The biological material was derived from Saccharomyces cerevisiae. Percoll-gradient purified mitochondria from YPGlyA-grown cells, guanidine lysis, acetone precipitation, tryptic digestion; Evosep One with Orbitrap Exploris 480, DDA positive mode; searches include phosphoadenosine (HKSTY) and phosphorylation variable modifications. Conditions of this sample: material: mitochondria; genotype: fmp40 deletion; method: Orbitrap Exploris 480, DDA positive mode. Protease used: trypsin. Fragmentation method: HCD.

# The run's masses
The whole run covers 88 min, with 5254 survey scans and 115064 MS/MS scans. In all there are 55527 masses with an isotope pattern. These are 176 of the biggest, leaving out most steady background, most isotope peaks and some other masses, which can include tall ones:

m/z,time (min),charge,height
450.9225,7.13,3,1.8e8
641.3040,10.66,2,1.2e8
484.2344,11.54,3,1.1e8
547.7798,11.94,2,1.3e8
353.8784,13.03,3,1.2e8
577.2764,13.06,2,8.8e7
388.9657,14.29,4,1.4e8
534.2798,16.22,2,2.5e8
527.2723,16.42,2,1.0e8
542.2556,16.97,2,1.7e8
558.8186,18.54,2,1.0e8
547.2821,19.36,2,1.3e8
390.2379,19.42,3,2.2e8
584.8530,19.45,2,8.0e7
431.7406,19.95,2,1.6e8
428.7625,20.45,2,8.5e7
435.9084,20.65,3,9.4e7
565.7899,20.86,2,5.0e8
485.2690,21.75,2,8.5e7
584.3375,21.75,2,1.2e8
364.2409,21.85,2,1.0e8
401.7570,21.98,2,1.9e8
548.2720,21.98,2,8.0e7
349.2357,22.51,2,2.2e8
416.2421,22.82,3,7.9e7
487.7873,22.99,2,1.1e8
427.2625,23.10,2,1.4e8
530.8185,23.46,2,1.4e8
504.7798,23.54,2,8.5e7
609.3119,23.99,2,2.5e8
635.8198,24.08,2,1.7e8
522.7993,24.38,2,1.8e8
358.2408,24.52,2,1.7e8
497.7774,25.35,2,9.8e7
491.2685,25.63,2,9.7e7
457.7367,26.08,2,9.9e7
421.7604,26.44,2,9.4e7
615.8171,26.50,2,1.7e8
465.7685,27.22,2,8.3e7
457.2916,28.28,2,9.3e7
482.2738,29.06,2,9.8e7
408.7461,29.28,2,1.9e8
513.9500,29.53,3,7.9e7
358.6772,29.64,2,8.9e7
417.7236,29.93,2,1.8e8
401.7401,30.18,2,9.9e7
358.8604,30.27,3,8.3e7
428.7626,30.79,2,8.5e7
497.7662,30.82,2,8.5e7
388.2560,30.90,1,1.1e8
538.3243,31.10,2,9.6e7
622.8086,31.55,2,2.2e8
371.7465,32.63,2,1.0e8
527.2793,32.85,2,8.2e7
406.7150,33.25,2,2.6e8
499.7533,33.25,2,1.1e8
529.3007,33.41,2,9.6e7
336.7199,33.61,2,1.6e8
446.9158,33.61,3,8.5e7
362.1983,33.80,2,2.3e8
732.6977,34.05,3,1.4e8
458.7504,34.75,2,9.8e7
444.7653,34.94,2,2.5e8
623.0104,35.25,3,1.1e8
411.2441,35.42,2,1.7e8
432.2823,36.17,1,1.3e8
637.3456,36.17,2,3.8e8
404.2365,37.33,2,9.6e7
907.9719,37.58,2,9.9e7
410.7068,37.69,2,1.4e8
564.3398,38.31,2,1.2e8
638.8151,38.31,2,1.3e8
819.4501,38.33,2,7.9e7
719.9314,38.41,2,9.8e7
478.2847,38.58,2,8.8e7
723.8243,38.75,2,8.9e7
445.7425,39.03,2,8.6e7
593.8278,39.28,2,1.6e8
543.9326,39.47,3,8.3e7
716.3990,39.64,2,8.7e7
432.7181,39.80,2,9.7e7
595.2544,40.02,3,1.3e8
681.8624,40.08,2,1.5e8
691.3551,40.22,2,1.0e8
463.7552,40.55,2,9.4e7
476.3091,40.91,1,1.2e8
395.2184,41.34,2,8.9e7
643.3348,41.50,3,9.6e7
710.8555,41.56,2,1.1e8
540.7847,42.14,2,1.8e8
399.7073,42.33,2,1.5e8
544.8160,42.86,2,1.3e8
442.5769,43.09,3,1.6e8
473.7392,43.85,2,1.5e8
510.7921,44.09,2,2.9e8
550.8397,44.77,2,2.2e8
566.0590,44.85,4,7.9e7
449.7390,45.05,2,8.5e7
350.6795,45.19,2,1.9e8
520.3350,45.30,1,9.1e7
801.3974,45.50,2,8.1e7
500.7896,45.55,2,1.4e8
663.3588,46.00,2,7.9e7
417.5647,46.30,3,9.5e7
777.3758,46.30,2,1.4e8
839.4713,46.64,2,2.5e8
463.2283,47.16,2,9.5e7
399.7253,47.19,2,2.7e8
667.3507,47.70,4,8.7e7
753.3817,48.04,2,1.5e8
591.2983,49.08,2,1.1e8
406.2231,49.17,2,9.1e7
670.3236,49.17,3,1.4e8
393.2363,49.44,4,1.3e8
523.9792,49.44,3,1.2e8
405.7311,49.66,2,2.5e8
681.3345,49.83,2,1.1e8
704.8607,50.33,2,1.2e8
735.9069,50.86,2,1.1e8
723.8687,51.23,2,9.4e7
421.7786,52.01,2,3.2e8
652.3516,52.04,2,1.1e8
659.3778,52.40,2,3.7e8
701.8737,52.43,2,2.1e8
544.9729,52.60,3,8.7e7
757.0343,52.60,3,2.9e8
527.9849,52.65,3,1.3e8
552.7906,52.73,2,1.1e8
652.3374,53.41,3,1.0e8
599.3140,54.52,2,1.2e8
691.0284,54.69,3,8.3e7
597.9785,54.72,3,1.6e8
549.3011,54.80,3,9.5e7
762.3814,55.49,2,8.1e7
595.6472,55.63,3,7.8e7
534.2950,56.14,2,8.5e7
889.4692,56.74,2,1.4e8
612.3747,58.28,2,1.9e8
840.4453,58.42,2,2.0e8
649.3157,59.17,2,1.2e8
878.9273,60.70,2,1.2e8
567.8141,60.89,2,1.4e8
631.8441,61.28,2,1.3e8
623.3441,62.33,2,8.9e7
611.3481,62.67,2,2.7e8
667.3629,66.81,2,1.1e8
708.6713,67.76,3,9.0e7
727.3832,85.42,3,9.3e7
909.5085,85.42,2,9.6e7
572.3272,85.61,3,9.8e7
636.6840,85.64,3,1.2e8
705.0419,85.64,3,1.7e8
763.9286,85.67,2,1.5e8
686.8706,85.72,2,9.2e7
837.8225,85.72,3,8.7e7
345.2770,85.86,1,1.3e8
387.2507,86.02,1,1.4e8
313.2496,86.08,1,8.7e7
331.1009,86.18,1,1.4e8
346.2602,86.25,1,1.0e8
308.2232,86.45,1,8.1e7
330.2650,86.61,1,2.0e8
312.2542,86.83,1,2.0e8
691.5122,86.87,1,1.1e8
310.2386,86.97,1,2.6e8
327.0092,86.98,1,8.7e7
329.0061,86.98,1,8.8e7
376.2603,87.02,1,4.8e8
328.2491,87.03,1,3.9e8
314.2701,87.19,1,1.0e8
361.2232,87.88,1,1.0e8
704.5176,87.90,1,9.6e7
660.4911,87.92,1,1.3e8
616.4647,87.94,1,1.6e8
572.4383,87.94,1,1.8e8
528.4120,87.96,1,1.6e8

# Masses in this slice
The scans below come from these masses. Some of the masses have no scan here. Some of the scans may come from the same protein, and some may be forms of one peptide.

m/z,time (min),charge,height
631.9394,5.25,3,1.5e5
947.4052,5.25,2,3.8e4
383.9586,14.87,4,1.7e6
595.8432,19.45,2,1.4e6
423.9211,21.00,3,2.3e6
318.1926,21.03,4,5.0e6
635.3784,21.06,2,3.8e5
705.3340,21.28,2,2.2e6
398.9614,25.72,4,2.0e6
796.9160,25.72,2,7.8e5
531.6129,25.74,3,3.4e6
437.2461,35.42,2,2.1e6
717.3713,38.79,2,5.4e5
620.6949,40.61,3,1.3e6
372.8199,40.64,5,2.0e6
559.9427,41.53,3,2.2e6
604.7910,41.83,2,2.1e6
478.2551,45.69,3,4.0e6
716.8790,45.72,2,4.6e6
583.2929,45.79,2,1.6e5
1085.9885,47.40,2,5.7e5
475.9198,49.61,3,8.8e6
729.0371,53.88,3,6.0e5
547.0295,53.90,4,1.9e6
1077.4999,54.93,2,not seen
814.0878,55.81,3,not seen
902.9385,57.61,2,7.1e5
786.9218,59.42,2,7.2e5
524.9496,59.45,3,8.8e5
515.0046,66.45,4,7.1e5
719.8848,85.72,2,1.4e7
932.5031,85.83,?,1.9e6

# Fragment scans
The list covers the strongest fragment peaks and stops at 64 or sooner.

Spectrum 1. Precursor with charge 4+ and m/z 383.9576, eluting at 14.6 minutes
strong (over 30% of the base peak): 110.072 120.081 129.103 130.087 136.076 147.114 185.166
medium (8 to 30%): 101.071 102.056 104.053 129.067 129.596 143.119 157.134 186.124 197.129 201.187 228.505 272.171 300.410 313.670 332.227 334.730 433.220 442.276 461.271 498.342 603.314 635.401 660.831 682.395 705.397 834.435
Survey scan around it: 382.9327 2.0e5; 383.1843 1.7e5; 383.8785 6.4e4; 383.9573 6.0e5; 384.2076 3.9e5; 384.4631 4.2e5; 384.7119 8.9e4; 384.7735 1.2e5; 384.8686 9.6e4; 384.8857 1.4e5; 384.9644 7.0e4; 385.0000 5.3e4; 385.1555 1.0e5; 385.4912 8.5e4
Fragment annotation: 147.114 [y1 +K] | 332.227 [y3 +GK] | 461.271 [y4 +E] | 705.397 [y6 +LM] | 834.435 [y7 +E] | 603.314 [y10^2 +NEK] | 660.831 [y11^2 +D] | 129.103 [y1-H2O] | 130.087 [y1-NH3] | 129.596 [y2-NH3^2] | 185.166 [a2] | 102.056 [imm E] | 104.053 [imm M]
Putative peptide: IVDNEKELMEGKK [almost certain]
Source protein: ATPase synthesis protein 25, mitochondrial (ATP25, Q03153)

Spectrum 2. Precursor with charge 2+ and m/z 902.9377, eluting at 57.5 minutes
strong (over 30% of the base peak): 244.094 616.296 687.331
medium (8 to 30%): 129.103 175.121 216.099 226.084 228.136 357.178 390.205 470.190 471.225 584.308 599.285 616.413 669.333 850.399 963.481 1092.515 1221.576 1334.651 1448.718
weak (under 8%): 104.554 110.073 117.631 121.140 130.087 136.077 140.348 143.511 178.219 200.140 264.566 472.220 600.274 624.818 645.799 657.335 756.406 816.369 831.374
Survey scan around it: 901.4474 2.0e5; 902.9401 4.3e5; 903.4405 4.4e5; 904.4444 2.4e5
Fragment annotation: 390.205 [y3 +NEK] | 616.296 [y5 +PE] | 687.331 [y6 +A] | 850.399 [y7 +Y] | 963.481 [y8 +L] | 1092.515 [y9 +E] | 1221.576 [y10 +E] | 1334.651 [y11 +L] | 1448.718 [y12 +N] | 244.094 [b2 +NE] | 357.178 [b3 +L] | 471.225 [b4 +N] | 584.308 [b5 +L] | 129.103 [y1-H2O] | 130.087 [y1-NH3] | 669.333 [y6-H2O] | 226.084 [b2-H2O] | 216.099 [a2] | 200.140 [internal-LN-CO] | 228.136 [internal-LN] | 470.190 [internal-PENE] | 136.077 [imm Y]
Putative peptide: NELNLEELYAPENEK [almost certain]
Source protein: ATPase synthesis protein 25, mitochondrial (ATP25, Q03153)

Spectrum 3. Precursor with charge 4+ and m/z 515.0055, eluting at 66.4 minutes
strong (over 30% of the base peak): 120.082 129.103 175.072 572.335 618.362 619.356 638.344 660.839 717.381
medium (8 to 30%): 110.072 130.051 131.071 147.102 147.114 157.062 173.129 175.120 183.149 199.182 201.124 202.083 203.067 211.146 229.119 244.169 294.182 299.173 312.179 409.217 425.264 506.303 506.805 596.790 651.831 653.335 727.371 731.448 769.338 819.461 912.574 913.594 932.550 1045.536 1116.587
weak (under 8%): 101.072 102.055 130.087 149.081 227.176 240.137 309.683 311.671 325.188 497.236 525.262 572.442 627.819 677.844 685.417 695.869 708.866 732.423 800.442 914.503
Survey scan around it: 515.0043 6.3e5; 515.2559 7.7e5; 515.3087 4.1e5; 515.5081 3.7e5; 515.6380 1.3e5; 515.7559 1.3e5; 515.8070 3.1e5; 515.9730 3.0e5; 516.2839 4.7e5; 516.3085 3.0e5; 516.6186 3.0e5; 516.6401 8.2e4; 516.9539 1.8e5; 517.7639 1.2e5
Fragment annotation: 175.120 [y1 +R] | 312.179 [y2 +H] | 425.264 [y3 +L] | 572.335 [y4 +F] | 685.417 [y5 +I] | 800.442 [y6 +D] | 914.503 [y7 +N] | 1045.536 [y8 +M] | 1116.587 [y9 +A] | 677.844 [y11^2 +TH] | 727.371 [y12^2 +V] | 203.067 [b2 +DS] | 175.072 [a2] | 110.072 [imm H] | 120.082 [imm F]
Putative peptide: DSNSSIVTHAMNDIFLHR [almost certain]
Source protein: NADH kinase POS5, mitochondrial (POS5, Q06892)

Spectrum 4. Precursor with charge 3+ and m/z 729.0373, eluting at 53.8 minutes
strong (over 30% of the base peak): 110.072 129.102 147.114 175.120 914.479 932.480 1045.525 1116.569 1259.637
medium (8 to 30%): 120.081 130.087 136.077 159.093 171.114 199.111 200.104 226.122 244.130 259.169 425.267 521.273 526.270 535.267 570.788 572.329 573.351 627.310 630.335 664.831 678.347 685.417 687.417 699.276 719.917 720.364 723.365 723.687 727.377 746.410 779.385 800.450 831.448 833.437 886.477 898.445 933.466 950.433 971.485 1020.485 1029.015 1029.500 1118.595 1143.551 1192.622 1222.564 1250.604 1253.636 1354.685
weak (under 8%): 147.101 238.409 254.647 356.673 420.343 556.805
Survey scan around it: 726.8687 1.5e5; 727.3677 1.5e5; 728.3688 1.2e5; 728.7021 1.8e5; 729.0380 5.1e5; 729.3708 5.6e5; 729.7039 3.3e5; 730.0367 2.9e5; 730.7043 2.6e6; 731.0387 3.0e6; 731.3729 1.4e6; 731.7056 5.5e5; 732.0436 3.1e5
Compared with scan 3, this peptide measures about 128.10 Da heavier. The peaks in common include that scan's y1, y3, y4, y5, y6, y8, y9 and y12^2.
Fragment annotation: 175.120 [y1 +R] | 425.267 [y3 +LH] | 572.329 [y4 +F] | 685.417 [y5 +I] | 800.450 [y6 +D] | 914.479 [y7 +N] | 1045.525 [y8 +M] | 1116.569 [y9 +A] | 1253.636 [y10 +H] | 627.310 [y10^2] | 1354.685 [y11 +T] | 727.377 [y12^2 +V] | 971.485 [y17^2] | 1029.015 [y18^2 +D] | 244.130 [b2 +KD] | 932.480 [b9] | 535.267 [b10^2 +H] | 570.788 [b11^2 +A] | 1020.485 [y18-NH3^2] | 226.122 [b2-H2O] | 526.270 [b10-H2O^2] | 723.365 [p-NH3^3] | 110.072 [imm H] | 120.081 [imm F]
Putative peptide: KDSNSSIVTHAMNDIFLHR [almost certain]
Source protein: NADH kinase POS5, mitochondrial (POS5, Q06892)

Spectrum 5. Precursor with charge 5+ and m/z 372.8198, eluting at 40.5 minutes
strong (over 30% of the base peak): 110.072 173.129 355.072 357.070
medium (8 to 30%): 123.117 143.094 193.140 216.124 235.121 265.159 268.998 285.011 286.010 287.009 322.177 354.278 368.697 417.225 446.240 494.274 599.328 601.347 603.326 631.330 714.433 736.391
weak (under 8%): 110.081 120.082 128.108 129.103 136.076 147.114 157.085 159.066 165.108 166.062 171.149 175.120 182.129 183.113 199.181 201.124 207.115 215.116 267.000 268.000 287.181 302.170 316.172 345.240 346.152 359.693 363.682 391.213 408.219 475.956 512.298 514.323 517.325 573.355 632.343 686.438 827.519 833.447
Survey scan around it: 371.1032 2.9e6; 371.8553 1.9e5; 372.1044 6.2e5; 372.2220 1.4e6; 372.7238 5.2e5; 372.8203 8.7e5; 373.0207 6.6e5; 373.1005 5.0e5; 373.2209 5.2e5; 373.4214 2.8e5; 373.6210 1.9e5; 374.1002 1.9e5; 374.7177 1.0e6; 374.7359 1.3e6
Fragment annotation: 175.120 [y1 +R] | 512.298 [y4 +SHI] | 599.328 [y5 +S] | 736.391 [y6 +H] | 368.697 [y6^2] | 833.447 [y7 +P] | 417.225 [y7^2] | 475.956 [y12^3] | 201.124 [b2 +SL] | 514.323 [b9^2] | 359.693 [y6-H2O^2] | 408.219 [y7-H2O^2] | 183.113 [b2-H2O] | 173.129 [a2] | 391.213 [internal-SFR] | 110.072 [imm H] | 120.082 [imm F]
Putative peptide: SLSFRPLILPHSSHIR [highly likely]
Source protein: NADH kinase POS5, mitochondrial (POS5, Q06892)

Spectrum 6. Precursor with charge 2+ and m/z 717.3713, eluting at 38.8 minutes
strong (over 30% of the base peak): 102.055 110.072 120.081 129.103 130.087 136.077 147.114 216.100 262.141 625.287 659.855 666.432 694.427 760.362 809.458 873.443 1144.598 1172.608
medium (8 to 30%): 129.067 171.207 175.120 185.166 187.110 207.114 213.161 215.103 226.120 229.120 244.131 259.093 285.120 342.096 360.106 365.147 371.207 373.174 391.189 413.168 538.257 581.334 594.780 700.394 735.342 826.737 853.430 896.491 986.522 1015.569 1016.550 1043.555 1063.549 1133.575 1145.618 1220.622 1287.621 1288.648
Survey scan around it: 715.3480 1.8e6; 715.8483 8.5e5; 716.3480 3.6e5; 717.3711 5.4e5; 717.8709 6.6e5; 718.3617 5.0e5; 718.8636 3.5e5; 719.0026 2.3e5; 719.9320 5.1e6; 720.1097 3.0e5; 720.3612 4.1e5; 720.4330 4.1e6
Fragment annotation: 147.114 [y1 +K] | 262.141 [y2 +D] | 391.189 [y3 +E] | 538.257 [y4 +F] | 625.287 [y5 +S] | 1063.549 [y9] | 659.855 [y11^2 +VR] | 215.103 [b2 +DV] | 371.207 [b3 +R] | 581.334 [b5 +PI] | 694.427 [b6 +L] | 809.458 [b7 +N(deam)] | 896.491 [b8 +S] | 1043.555 [b9 +F] | 1172.608 [b10 +E] | 1287.621 [b11 +D] | 129.103 [y1-H2O] | 130.087 [y1-NH3] | 244.131 [y2-H2O] | 373.174 [y3-H2O] | 187.110 [a2] | 666.432 [a6] | 1015.569 [a9] | 229.120 [internal-LN(deam)] | 102.055 [imm E] | 120.081 [imm F]
Putative peptide: DVRPILN(deam)SFEDK [almost certain]
Source protein: Mitochondrial import inner membrane translocase subunit TIM50 (TIM50, Q02776)

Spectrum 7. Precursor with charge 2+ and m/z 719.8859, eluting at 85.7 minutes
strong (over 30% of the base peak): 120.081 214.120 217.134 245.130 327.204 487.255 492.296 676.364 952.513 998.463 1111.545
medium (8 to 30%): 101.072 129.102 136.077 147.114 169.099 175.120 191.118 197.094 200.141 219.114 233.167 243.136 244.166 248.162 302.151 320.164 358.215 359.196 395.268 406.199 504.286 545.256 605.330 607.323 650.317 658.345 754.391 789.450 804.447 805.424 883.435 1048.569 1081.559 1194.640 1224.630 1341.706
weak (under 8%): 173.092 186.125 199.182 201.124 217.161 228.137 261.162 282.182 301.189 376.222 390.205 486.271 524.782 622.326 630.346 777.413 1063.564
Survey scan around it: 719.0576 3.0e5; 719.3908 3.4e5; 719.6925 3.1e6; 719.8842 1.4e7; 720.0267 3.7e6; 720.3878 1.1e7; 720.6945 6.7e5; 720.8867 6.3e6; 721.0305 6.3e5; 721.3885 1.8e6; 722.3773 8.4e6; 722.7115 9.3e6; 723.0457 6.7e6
Fragment annotation: 147.114 [y1 +K] | 248.162 [y2 +T] | 376.222 [y3 +Q] | 504.286 [y4 +Q] | 605.330 [y5 +T] | 676.364 [y6 +A] | 789.450 [y7 +L] | 952.513 [y8 +Y] | 1081.559 [y9 +E] | 1194.640 [y10 +L] | 1341.706 [y11 +F] | 245.130 [b2 +PF] | 358.215 [b3 +L] | 487.255 [b4 +E] | 650.317 [b5 +Y] | 1063.564 [b9] | 129.102 [y1-H2O] | 359.196 [y3-NH3] | 486.271 [y4-H2O] | 658.345 [y6-H2O] | 217.134 [a2] | 622.326 [a5] | 173.092 [internal-AT] | 233.167 [internal-FL-CO] | 243.136 [internal-LE] | 261.162 [internal-FL] | 390.205 [internal-FLE] | 406.199 [internal-LEY] | 101.072 [imm Q] | 120.081 [imm F] | 136.077 [imm Y]
Putative peptide: PFLEYLATQQTK [almost certain]
Source protein: Mitochondrial import inner membrane translocase subunit TIM50 (TIM50, Q02776)

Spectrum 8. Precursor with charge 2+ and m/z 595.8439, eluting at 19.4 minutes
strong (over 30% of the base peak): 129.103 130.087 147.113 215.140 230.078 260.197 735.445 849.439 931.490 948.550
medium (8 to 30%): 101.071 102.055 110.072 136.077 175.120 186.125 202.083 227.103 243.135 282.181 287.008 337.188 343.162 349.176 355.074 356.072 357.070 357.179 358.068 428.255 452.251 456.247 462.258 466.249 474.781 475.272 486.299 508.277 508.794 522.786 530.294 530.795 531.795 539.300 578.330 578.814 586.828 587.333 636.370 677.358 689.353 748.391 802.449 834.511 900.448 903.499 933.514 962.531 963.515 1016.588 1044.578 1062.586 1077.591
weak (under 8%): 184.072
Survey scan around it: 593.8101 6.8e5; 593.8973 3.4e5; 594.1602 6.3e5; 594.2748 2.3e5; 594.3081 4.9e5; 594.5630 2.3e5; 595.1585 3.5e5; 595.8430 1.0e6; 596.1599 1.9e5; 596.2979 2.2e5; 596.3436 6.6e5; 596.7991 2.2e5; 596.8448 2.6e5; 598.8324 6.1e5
Fragment annotation: 147.113 [y1 +K] | 260.197 [y2 +I] | 508.277 [y4 +PE(na)] | 636.370 [y5 +K] | 735.445 [y6 +V] | 834.511 [y7 +V] | 948.550 [y8 +N] | 474.781 [y8^2] | 1077.591 [y9 +E] | 539.300 [y9^2] | 243.135 [b2 +LE] | 357.179 [b3 +N] | 456.247 [b4 +V] | 931.490 [b8] | 466.249 [b8^2] | 1044.578 [b9 +I] | 522.786 [b9^2] | 129.103 [y1-H2O] | 130.087 [y1-NH3] | 530.294 [y9-H2O^2] | 530.795 [y9-NH3^2] | 215.140 [a2] | 428.255 [a4] | 903.499 [a8] | 587.333 [p-NH3^2] | 343.162 [internal-ENV] | 102.055 [imm E]
Putative peptide: LENVVKPEIK + a sodium ion in place of a proton (+21.982 Da) (site open) [highly likely]
Source protein: ATP synthase subunit 5, mitochondrial (ATP5, P09457)

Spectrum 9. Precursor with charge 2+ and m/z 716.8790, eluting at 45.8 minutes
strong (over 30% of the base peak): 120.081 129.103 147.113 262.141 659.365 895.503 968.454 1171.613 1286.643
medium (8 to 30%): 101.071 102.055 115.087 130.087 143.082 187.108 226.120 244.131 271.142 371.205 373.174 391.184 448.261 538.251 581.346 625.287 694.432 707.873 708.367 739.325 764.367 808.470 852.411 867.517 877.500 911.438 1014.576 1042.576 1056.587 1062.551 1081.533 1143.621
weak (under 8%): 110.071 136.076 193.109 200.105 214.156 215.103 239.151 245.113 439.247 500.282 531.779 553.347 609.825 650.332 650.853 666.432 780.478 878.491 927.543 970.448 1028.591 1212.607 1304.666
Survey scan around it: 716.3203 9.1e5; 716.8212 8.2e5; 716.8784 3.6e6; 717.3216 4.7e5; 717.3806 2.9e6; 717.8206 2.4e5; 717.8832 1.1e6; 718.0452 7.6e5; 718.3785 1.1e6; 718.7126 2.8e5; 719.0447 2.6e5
Compared with scan 6, the neutral mass is about 0.98 Da lighter. Shared peaks include that scan's b3, b5, b6, y1, y2, y3, y4 and y5. Shifted by that mass: that scan's b7 to 808.470, b8 to 895.503, b9 to 1042.576, b10 to 1171.613, b11 to 1286.643.
Fragment annotation: 147.113 [y1 +K] | 262.141 [y2 +D] | 391.184 [y3 +E] | 538.251 [y4 +F] | 625.287 [y5 +S] | 739.325 [y6 +N] | 852.411 [y7 +L] | 1062.551 [y9 +PI] | 531.779 [y9^2] | 609.825 [y10^2 +R] | 659.365 [y11^2 +V] | 215.103 [b2 +DV] | 371.205 [b3 +R] | 581.346 [b5 +PI] | 694.432 [b6 +L] | 808.470 [b7 +N] | 895.503 [b8 +S] | 1042.576 [b9 +F] | 1171.613 [b10 +E] | 1286.643 [b11 +D] | 129.103 [y1-H2O] | 130.087 [y1-NH3] | 244.131 [y2-H2O] | 245.113 [y2-NH3] | 373.174 [y3-H2O] | 650.853 [y11-NH3^2] | 877.500 [b8-H2O] | 439.247 [b8-H2O^2] | 187.108 [a2] | 553.347 [a5] | 666.432 [a6] | 780.478 [a7] | 1014.576 [a9] | 1143.621 [a10] | 707.873 [p-H2O^2] | 708.367 [p-NH3^2] | 102.055 [imm E] | 120.081 [imm F]
Putative peptide: DVRPILNSFEDK [almost certain]
Source protein: Mitochondrial import inner membrane translocase subunit TIM50 (TIM50, Q02776)

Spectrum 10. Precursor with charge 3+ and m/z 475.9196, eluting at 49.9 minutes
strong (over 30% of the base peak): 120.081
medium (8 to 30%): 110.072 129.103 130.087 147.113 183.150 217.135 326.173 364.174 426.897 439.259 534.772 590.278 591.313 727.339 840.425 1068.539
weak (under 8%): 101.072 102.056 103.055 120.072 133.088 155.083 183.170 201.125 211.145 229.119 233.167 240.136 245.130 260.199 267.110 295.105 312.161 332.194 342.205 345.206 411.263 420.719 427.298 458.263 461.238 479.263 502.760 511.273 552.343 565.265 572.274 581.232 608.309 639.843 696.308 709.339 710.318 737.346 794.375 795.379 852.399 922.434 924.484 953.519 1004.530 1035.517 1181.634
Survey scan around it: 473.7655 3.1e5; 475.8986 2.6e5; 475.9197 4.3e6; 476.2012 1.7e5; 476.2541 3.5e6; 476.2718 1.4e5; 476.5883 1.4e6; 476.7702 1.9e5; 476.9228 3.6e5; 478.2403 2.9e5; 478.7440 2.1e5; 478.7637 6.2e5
Fragment annotation: 147.113 [y1 +K] | 332.194 [y3 +GQ] | 461.238 [y4 +E] | 590.278 [y5 +E] | 727.339 [y6 +H] | 364.174 [y6^2] | 840.425 [y7 +I] | 420.719 [y7^2] | 953.519 [y8 +L] | 1068.539 [y9 +D] | 534.772 [y9^2] | 1181.634 [y10 +L] | 591.313 [y10^2] | 639.843 [y11^2 +P] | 426.897 [y11^3] | 245.130 [b2 +FP] | 129.103 [y1-H2O] | 130.087 [y1-NH3] | 572.274 [y5-H2O] | 709.339 [y6-H2O] | 710.318 [y6-NH3] | 217.135 [a2] | 183.150 [internal-PL-CO] | 201.125 [internal-LD-CO] | 211.145 [internal-PL] | 229.119 [internal-LD] | 267.110 [internal-HE] | 326.173 [internal-PLD] | 342.205 [internal-LDL] | 439.259 [internal-PLDL] | 479.263 [internal-DLIH] | 552.343 [internal-PLDLI] | 101.072 [imm Q] | 102.056 [imm E] | 110.072 [imm H] | 120.081 [imm F]
Putative peptide: FPLDLIHEEGQK [almost certain]
Source protein: Mitochondrial import inner membrane translocase subunit TIM50 (TIM50, Q02776)

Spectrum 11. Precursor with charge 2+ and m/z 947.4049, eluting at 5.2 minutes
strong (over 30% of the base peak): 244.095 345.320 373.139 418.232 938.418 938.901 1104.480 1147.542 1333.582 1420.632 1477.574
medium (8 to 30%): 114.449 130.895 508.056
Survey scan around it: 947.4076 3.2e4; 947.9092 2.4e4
Fragment annotation: 418.232 [y4] | 1147.542 [y11] | 1420.632 [y14 +SGE] | 244.095 [b2 +NE] | 373.139 [b3 +E] | 938.901 [p-NH3^2]
Putative peptide: NEETSGEGGEDKNEPSSK [highly likely]
Source protein: Mitochondrial import inner membrane translocase subunit TIM50 (TIM50, Q02776)

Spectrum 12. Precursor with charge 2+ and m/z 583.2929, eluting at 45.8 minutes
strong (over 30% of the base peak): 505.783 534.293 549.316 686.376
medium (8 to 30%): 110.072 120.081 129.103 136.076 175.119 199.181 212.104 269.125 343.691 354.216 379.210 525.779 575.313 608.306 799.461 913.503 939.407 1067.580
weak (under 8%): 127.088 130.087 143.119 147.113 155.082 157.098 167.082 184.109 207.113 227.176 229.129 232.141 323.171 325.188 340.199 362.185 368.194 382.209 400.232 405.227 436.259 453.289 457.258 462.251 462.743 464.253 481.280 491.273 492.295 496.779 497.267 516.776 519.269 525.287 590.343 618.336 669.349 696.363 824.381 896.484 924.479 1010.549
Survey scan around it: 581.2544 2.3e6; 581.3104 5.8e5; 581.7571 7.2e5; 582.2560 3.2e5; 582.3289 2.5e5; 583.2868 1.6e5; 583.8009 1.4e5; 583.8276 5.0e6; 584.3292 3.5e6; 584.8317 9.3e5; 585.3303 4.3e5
Fragment annotation: 147.113 [y1 +K] | 608.306 [y5] | 824.381 [y7 +TD] | 939.407 [y8 +D] | 227.176 [b2 +II] | 129.103 [y1-H2O] | 130.087 [y1-NH3] | 199.181 [a2] | 136.076 [imm Y]
Putative peptide: IIDTDPNSYK [about even]
Source protein: Mitochondrial import inner membrane translocase subunit TIM50 (TIM50, Q02776), if the peptide is right

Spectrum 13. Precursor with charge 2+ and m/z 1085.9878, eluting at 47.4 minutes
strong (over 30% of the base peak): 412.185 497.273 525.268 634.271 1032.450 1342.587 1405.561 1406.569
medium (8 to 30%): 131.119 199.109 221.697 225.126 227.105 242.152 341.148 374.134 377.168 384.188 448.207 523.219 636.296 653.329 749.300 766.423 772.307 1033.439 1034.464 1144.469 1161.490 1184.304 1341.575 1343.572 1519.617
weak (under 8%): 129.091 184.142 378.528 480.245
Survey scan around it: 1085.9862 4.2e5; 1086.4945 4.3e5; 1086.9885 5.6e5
Fragment annotation: 377.168 [y3 +DDK] | 448.207 [y4 +A] | 634.271 [y6 +GE] | 749.300 [y7 +N(deam)] | 1161.490 [y10 +EPW] | 1405.561 [y12 +PM(ox)] | 242.152 [b2 +LQ] | 653.329 [b6] | 766.423 [b7 +I] | 1341.575 [y12-CH4SO] | 225.126 [b2-NH3] | 636.296 [b6-NH3] | 341.148 [internal-PEN] | 412.185 [internal-PENA] | 525.268 [internal-PENAI] | 772.307 [internal-PM(ox)EPWN(deam)] | 1342.587 [y12-CH4SO iso1]
Putative peptide: LQPENAIPM(ox)EPWN(deam)GEADDK [highly likely]
Source protein: Mitochondrial import inner membrane translocase subunit TIM50 (TIM50, Q02776)

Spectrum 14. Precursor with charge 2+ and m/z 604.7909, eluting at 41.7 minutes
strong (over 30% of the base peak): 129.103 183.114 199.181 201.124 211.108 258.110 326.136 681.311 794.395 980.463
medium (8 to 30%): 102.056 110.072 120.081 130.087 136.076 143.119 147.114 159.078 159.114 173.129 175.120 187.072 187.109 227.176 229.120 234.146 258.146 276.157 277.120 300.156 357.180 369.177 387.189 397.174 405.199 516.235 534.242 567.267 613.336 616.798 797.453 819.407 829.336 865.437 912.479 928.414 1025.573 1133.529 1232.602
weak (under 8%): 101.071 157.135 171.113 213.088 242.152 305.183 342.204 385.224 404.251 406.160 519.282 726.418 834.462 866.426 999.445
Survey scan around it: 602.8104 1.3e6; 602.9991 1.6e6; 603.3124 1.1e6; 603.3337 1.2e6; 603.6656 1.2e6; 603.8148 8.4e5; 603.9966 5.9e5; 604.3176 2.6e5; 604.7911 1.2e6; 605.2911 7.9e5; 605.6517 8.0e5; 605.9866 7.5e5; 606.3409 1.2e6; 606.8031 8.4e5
Fragment annotation: 147.114 [y1 +K] | 276.157 [y2 +E] | 405.199 [y3 +E] | 534.242 [y4 +E] | 681.311 [y5 +F] | 794.395 [y6 +L] | 865.437 [y7 +A] | 980.463 [y8 +D] | 229.120 [b2 +EV] | 129.103 [y1-H2O] | 130.087 [y1-NH3] | 258.146 [y2-H2O] | 387.189 [y3-H2O] | 516.235 [y4-H2O] | 211.108 [b2-H2O] | 326.136 [b3-H2O] | 397.174 [b4-H2O] | 102.056 [a1] | 201.124 [a2] | 159.078 [internal-DA-CO] | 187.072 [internal-DA] | 277.120 [internal-FE] | 300.156 [internal-DAL] | 406.160 [internal-FEE] | 120.081 [imm F]
Putative peptide: EVDALFEEEK [almost certain]
Source protein: Mitochondrial import inner membrane translocase subunit TIM50 (TIM50, Q02776)

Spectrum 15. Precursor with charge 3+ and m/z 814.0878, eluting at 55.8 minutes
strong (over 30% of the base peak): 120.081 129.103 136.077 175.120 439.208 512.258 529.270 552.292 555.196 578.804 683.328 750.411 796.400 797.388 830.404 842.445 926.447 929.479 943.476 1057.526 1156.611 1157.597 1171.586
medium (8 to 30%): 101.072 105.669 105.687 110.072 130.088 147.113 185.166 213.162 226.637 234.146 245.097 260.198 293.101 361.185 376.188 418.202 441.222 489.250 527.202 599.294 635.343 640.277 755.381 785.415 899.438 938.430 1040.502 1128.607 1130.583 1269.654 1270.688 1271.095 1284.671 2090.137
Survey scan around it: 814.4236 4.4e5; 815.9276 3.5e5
Fragment annotation: 147.113 [y1 +K] | 234.146 [y2 +S] | 785.415 [y7] | 842.445 [y8 +G] | 929.479 [y9 +S] | 1171.586 [y11 +NQ] | 1284.671 [y12 +I] | 683.328 [b5] | 830.404 [b6 +F] | 943.476 [b7 +I] | 1057.526 [b8 +N] | 529.270 [b8^2] | 1156.611 [b9 +V] | 578.804 [b9^2] | 1269.654 [b10 +I] | 635.343 [b10^2] | 129.103 [y1-H2O] | 130.088 [y1-NH3] | 926.447 [b7-NH3] | 1040.502 [b8-NH3] | 1128.607 [a9] | 185.166 [internal-VI-CO] | 213.162 [internal-VI] | 101.072 [imm Q] | 110.072 [imm H] | 120.081 [imm F]
Putative peptide: RPWNEFINVINQSGDSHVISK [highly likely]
Source protein: ATPase synthesis protein 25, mitochondrial (ATP25, Q03153)

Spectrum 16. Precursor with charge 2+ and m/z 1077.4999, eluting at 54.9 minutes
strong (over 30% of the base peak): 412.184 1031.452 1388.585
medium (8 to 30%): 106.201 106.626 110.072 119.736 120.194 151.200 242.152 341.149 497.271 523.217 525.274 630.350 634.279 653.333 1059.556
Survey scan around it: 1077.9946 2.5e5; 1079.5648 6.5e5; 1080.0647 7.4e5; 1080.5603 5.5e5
Compared with scan 13, the neutral mass is about 16.98 Da lighter. Shared peaks include scan 13's b2, b6 and y6. Shifted by that mass: scan 13's y12 to 1388.585.
Fragment annotation: 634.279 [y6] | 1031.452 [y9 +PWN] | 1388.585 [y12 +PME] | 242.152 [b2 +LQ] | 653.333 [b6] | 341.149 [internal-PEN] | 412.184 [internal-PENA] | 525.274 [internal-PENAI]
Putative peptide: LQPENAIPMEPWNGEADDK [highly likely]
Source protein: Mitochondrial import inner membrane translocase subunit TIM50 (TIM50, Q02776)

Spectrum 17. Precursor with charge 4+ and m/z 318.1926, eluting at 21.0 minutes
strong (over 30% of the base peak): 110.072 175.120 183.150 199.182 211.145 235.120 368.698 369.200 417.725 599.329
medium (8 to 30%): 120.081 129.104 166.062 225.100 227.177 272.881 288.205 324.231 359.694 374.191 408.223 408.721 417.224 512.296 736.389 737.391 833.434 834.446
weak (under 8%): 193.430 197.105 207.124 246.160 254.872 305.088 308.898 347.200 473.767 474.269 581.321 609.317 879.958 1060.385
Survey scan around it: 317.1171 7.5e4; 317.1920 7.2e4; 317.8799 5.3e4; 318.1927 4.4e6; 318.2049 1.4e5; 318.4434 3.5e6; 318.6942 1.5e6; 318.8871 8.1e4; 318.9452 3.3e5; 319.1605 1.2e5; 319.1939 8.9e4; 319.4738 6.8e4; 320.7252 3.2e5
Relative to scan 5, the neutral mass is about 590.32 Da lighter. Recurring here: that scan's y1, y4, y5, y6, y6^2, y7 and y7^2.
Fragment annotation: 175.120 [y1 +R] | 288.205 [y2 +I] | 512.296 [y4 +SH] | 599.329 [y5 +S] | 736.389 [y6 +H] | 368.698 [y6^2] | 833.434 [y7 +P] | 417.224 [y7^2] | 473.767 [y8^2 +L] | 211.145 [b2 +PL] | 324.231 [b3 +I] | 581.321 [y5-H2O] | 359.694 [y6-H2O^2] | 408.223 [y7-H2O^2] | 183.150 [a2] | 197.105 [internal-HS-CO] | 199.182 [internal-LI-CO] | 207.124 [internal-PH-CO] | 225.100 [internal-HS] | 227.177 [internal-LI] | 235.120 [internal-PH] | 110.072 [imm H] | 474.269 [y8^2 iso1]
Putative peptide: PLILPHSSHIR [almost certain]
Source protein: NADH kinase POS5, mitochondrial (POS5, Q06892)

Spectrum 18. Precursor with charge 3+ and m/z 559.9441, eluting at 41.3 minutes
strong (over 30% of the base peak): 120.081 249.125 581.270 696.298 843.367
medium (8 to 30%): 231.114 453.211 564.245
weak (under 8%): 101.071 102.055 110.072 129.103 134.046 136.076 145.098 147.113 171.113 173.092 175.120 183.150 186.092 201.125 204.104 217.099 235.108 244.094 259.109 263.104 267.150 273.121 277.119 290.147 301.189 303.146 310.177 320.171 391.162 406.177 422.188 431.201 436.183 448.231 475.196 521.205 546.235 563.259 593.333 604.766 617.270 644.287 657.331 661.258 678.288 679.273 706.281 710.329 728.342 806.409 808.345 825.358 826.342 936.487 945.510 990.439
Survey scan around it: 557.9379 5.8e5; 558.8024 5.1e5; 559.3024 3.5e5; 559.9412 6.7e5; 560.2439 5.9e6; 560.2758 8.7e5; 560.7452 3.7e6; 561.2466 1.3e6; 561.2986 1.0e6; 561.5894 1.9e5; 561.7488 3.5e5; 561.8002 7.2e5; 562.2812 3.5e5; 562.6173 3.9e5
Fragment annotation: -
Putative peptide: none found

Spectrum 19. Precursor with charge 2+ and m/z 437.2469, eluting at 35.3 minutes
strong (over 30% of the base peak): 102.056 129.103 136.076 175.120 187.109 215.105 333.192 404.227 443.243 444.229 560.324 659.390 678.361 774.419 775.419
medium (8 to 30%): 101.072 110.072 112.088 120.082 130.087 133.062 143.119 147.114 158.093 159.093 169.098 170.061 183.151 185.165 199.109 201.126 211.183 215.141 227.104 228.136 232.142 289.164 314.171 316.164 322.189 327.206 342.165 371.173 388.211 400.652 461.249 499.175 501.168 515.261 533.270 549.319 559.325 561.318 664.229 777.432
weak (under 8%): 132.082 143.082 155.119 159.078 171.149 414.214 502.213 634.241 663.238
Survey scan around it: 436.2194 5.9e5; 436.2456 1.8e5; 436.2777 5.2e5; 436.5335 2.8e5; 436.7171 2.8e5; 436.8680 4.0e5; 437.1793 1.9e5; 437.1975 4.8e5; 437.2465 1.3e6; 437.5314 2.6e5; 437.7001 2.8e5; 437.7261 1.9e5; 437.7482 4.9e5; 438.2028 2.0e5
Fragment annotation: 147.114 [y1 +K] | 333.192 [y2 +W] | 461.249 [y3 +Q] | 560.324 [y4 +V] | 659.390 [y5 +V] | 774.419 [y6 +D] | 215.105 [b2 +VD] | 314.171 [b3 +V] | 129.103 [y1-H2O] | 130.087 [y1-NH3] | 316.164 [y2-NH3] | 443.243 [y3-H2O] | 444.229 [y3-NH3] | 187.109 [a2] | 327.206 [internal-VVQ] | 414.214 [internal-VQW] | 101.072 [imm Q] | 159.093 [imm W]
Putative peptide: VDVVQWK [almost certain]
Source protein: ATPase synthesis protein 25, mitochondrial (ATP25, Q03153)

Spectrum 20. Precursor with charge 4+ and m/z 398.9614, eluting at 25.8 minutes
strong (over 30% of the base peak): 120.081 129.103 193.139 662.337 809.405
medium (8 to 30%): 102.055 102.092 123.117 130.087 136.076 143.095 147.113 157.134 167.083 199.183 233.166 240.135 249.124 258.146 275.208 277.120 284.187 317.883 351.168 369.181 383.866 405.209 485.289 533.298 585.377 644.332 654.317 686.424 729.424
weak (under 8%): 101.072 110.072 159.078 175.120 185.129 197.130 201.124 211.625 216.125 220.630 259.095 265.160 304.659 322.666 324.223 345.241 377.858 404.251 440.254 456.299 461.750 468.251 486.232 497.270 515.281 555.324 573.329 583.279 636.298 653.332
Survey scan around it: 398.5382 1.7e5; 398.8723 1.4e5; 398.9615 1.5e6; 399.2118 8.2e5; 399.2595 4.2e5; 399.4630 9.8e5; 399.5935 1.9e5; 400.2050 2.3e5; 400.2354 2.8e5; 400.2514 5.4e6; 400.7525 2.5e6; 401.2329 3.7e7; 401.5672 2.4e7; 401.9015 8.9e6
Fragment annotation: 147.113 [y1 +K] | 275.208 [y2 +K] | 404.251 [y3 +E] | 533.298 [y4 +E] | 662.337 [y5 +E] | 809.405 [y6 +F] | 405.209 [y6^2] | 461.750 [y7^2 +L] | 497.270 [y8^2 +A] | 129.103 [y1-H2O] | 130.087 [y1-NH3] | 515.281 [y4-H2O] | 258.146 [y4-H2O^2] | 644.332 [y5-H2O] | 322.666 [y5-H2O^2] | 240.135 [b2-NH3] | 369.181 [b3-NH3] | 468.251 [b4-NH3] | 583.279 [b5-NH3] | 653.332 [b6-H2O] | 654.317 [b6-NH3] | 101.072 [a1] | 157.134 [internal-AL-CO] | 185.129 [internal-AL] | 249.124 [internal-FE-CO] | 259.095 [internal-EE] | 277.120 [internal-FE] | 102.055 [imm E] | 120.081 [imm F]
Putative peptide: QKEVDALFEEEKK [almost certain]
Source protein: Mitochondrial import inner membrane translocase subunit TIM50 (TIM50, Q02776)

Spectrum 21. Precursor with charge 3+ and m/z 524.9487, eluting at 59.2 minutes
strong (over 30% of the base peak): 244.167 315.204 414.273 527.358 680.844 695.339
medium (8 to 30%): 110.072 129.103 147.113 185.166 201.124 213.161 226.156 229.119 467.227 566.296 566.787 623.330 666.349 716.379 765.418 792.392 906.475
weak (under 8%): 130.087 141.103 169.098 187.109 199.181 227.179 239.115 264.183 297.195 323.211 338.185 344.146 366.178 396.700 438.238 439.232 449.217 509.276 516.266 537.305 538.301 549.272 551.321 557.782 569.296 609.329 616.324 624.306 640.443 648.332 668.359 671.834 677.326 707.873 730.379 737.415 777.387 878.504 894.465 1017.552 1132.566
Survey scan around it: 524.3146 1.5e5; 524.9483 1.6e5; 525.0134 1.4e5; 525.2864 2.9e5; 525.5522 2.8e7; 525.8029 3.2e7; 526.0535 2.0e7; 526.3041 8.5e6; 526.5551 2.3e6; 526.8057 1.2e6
Fragment annotation: 147.113 [y1 +K] | 666.349 [y5] | 878.504 [y7 +VL] | 680.844 [y11^2] | 213.161 [b2 +VL] | 695.339 [b6] | 129.103 [y1-H2O] | 130.087 [y1-NH3] | 648.332 [y5-H2O] | 671.834 [y11-H2O^2] | 677.326 [b6-H2O] | 1132.566 [b10-H2O] | 566.787 [b10-H2O^2] | 185.166 [a2] | 344.146 [internal-EDV] | 110.072 [imm H]
Putative peptide: VLTHEDVLNEYLK [highly likely]
Source protein: Pre-mRNA-processing protein PRP40 (PRP40, P33203)

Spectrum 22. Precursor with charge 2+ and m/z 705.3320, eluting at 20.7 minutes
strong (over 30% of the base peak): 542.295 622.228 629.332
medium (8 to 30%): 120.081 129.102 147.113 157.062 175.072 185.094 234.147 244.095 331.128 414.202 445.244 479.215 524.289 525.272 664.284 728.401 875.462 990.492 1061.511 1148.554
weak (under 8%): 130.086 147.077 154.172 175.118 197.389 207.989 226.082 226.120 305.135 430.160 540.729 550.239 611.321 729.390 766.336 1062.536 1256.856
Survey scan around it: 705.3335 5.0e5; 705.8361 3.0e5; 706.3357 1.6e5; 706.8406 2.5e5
Fragment annotation: 147.113 [y1 +K] | 234.147 [y2 +S] | 445.244 [y4 +PN] | 542.295 [y5 +P] | 629.332 [y6 +S] | 728.401 [y7 +V] | 875.462 [y8 +F] | 990.492 [y9 +D] | 1061.511 [y10 +A] | 1148.554 [y11 +S] | 175.072 [b2 +SS] | 129.102 [y1-H2O] | 130.086 [y1-NH3] | 524.289 [y5-H2O] | 525.272 [y5-NH3] | 611.321 [y6-H2O] | 157.062 [b2-H2O] | 244.095 [b3-H2O] | 331.128 [b4-H2O] | 147.077 [a2] | 185.094 [internal-SP] | 120.081 [imm F]
Putative peptide: SSSSADFVSPPNSK [almost certain]
Source protein: NADH kinase POS5, mitochondrial (POS5, Q06892)

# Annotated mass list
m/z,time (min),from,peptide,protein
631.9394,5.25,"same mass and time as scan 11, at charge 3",NEETSGEGGEDKNEPSSK,TIM50
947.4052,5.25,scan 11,NEETSGEGGEDKNEPSSK,TIM50
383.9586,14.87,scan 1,IVDNEKELMEGKK,ATP25
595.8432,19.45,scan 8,"LENVVKPEIK plus a sodium ion in place of a proton (+21.982 Da), site not determined",ATP5
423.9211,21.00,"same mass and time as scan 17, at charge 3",PLILPHSSHIR,POS5
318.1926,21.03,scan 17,PLILPHSSHIR,POS5
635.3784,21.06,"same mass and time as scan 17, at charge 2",PLILPHSSHIR,POS5
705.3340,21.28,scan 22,SSSSADFVSPPNSK,POS5
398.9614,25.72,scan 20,QKEVDALFEEEKK,TIM50
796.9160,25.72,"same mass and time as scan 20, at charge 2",QKEVDALFEEEKK,TIM50
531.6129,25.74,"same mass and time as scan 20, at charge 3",QKEVDALFEEEKK,TIM50
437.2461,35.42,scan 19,VDVVQWK,ATP25
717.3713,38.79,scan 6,DVRPILN(deam)SFEDK,TIM50
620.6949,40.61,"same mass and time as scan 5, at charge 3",SLSFRPLILPHSSHIR,POS5
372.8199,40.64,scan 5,SLSFRPLILPHSSHIR,POS5
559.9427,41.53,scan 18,unlabelled,-
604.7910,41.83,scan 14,EVDALFEEEK,TIM50
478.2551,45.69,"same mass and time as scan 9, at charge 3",DVRPILNSFEDK,TIM50
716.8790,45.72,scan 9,DVRPILNSFEDK,TIM50
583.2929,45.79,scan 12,IIDTDPNSYK (uncertain),"TIM50, if the peptide is right"
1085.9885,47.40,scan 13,LQPENAIPM(ox)EPWN(deam)GEADDK,TIM50
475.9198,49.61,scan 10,FPLDLIHEEGQK,TIM50
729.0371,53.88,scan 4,KDSNSSIVTHAMNDIFLHR,POS5
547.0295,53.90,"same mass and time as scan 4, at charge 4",KDSNSSIVTHAMNDIFLHR,POS5
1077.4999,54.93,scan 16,LQPENAIPMEPWNGEADDK,TIM50
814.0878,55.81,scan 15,RPWNEFINVINQSGDSHVISK,ATP25
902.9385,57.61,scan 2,NELNLEELYAPENEK,ATP25
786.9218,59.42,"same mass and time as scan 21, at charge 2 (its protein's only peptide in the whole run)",VLTHEDVLNEYLK,PRP40 (rests on one peptide)
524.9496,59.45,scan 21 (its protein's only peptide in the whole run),VLTHEDVLNEYLK,PRP40 (rests on one peptide)
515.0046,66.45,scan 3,DSNSSIVTHAMNDIFLHR,POS5
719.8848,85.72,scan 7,PFLEYLATQQTK,TIM50
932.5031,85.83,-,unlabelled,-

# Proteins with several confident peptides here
- Scans 1, 2, 15 and 19: 4 peptides of ATPase synthesis protein 25, mitochondrial (ATP25, Q03153). These scans cover residues 72-84, 238-252, 350-356 and 542-562 of its 612 residues.
- Scans 3, 4, 5, 17 and 22: 5 peptides of NADH kinase POS5, mitochondrial (POS5, Q06892). These scans cover residues 44-57, 214-232 and 294-309 of its 414 residues.
- Scans 6, 7, 9, 10, 11, 13, 14, 16 and 20: 7 peptides of Mitochondrial import inner membrane translocase subunit TIM50 (TIM50, Q02776). These scans cover residues 76-93, 301-319, 325-348, 393-404 and 456-468 of its 476 residues. Scan 12 may belong here too.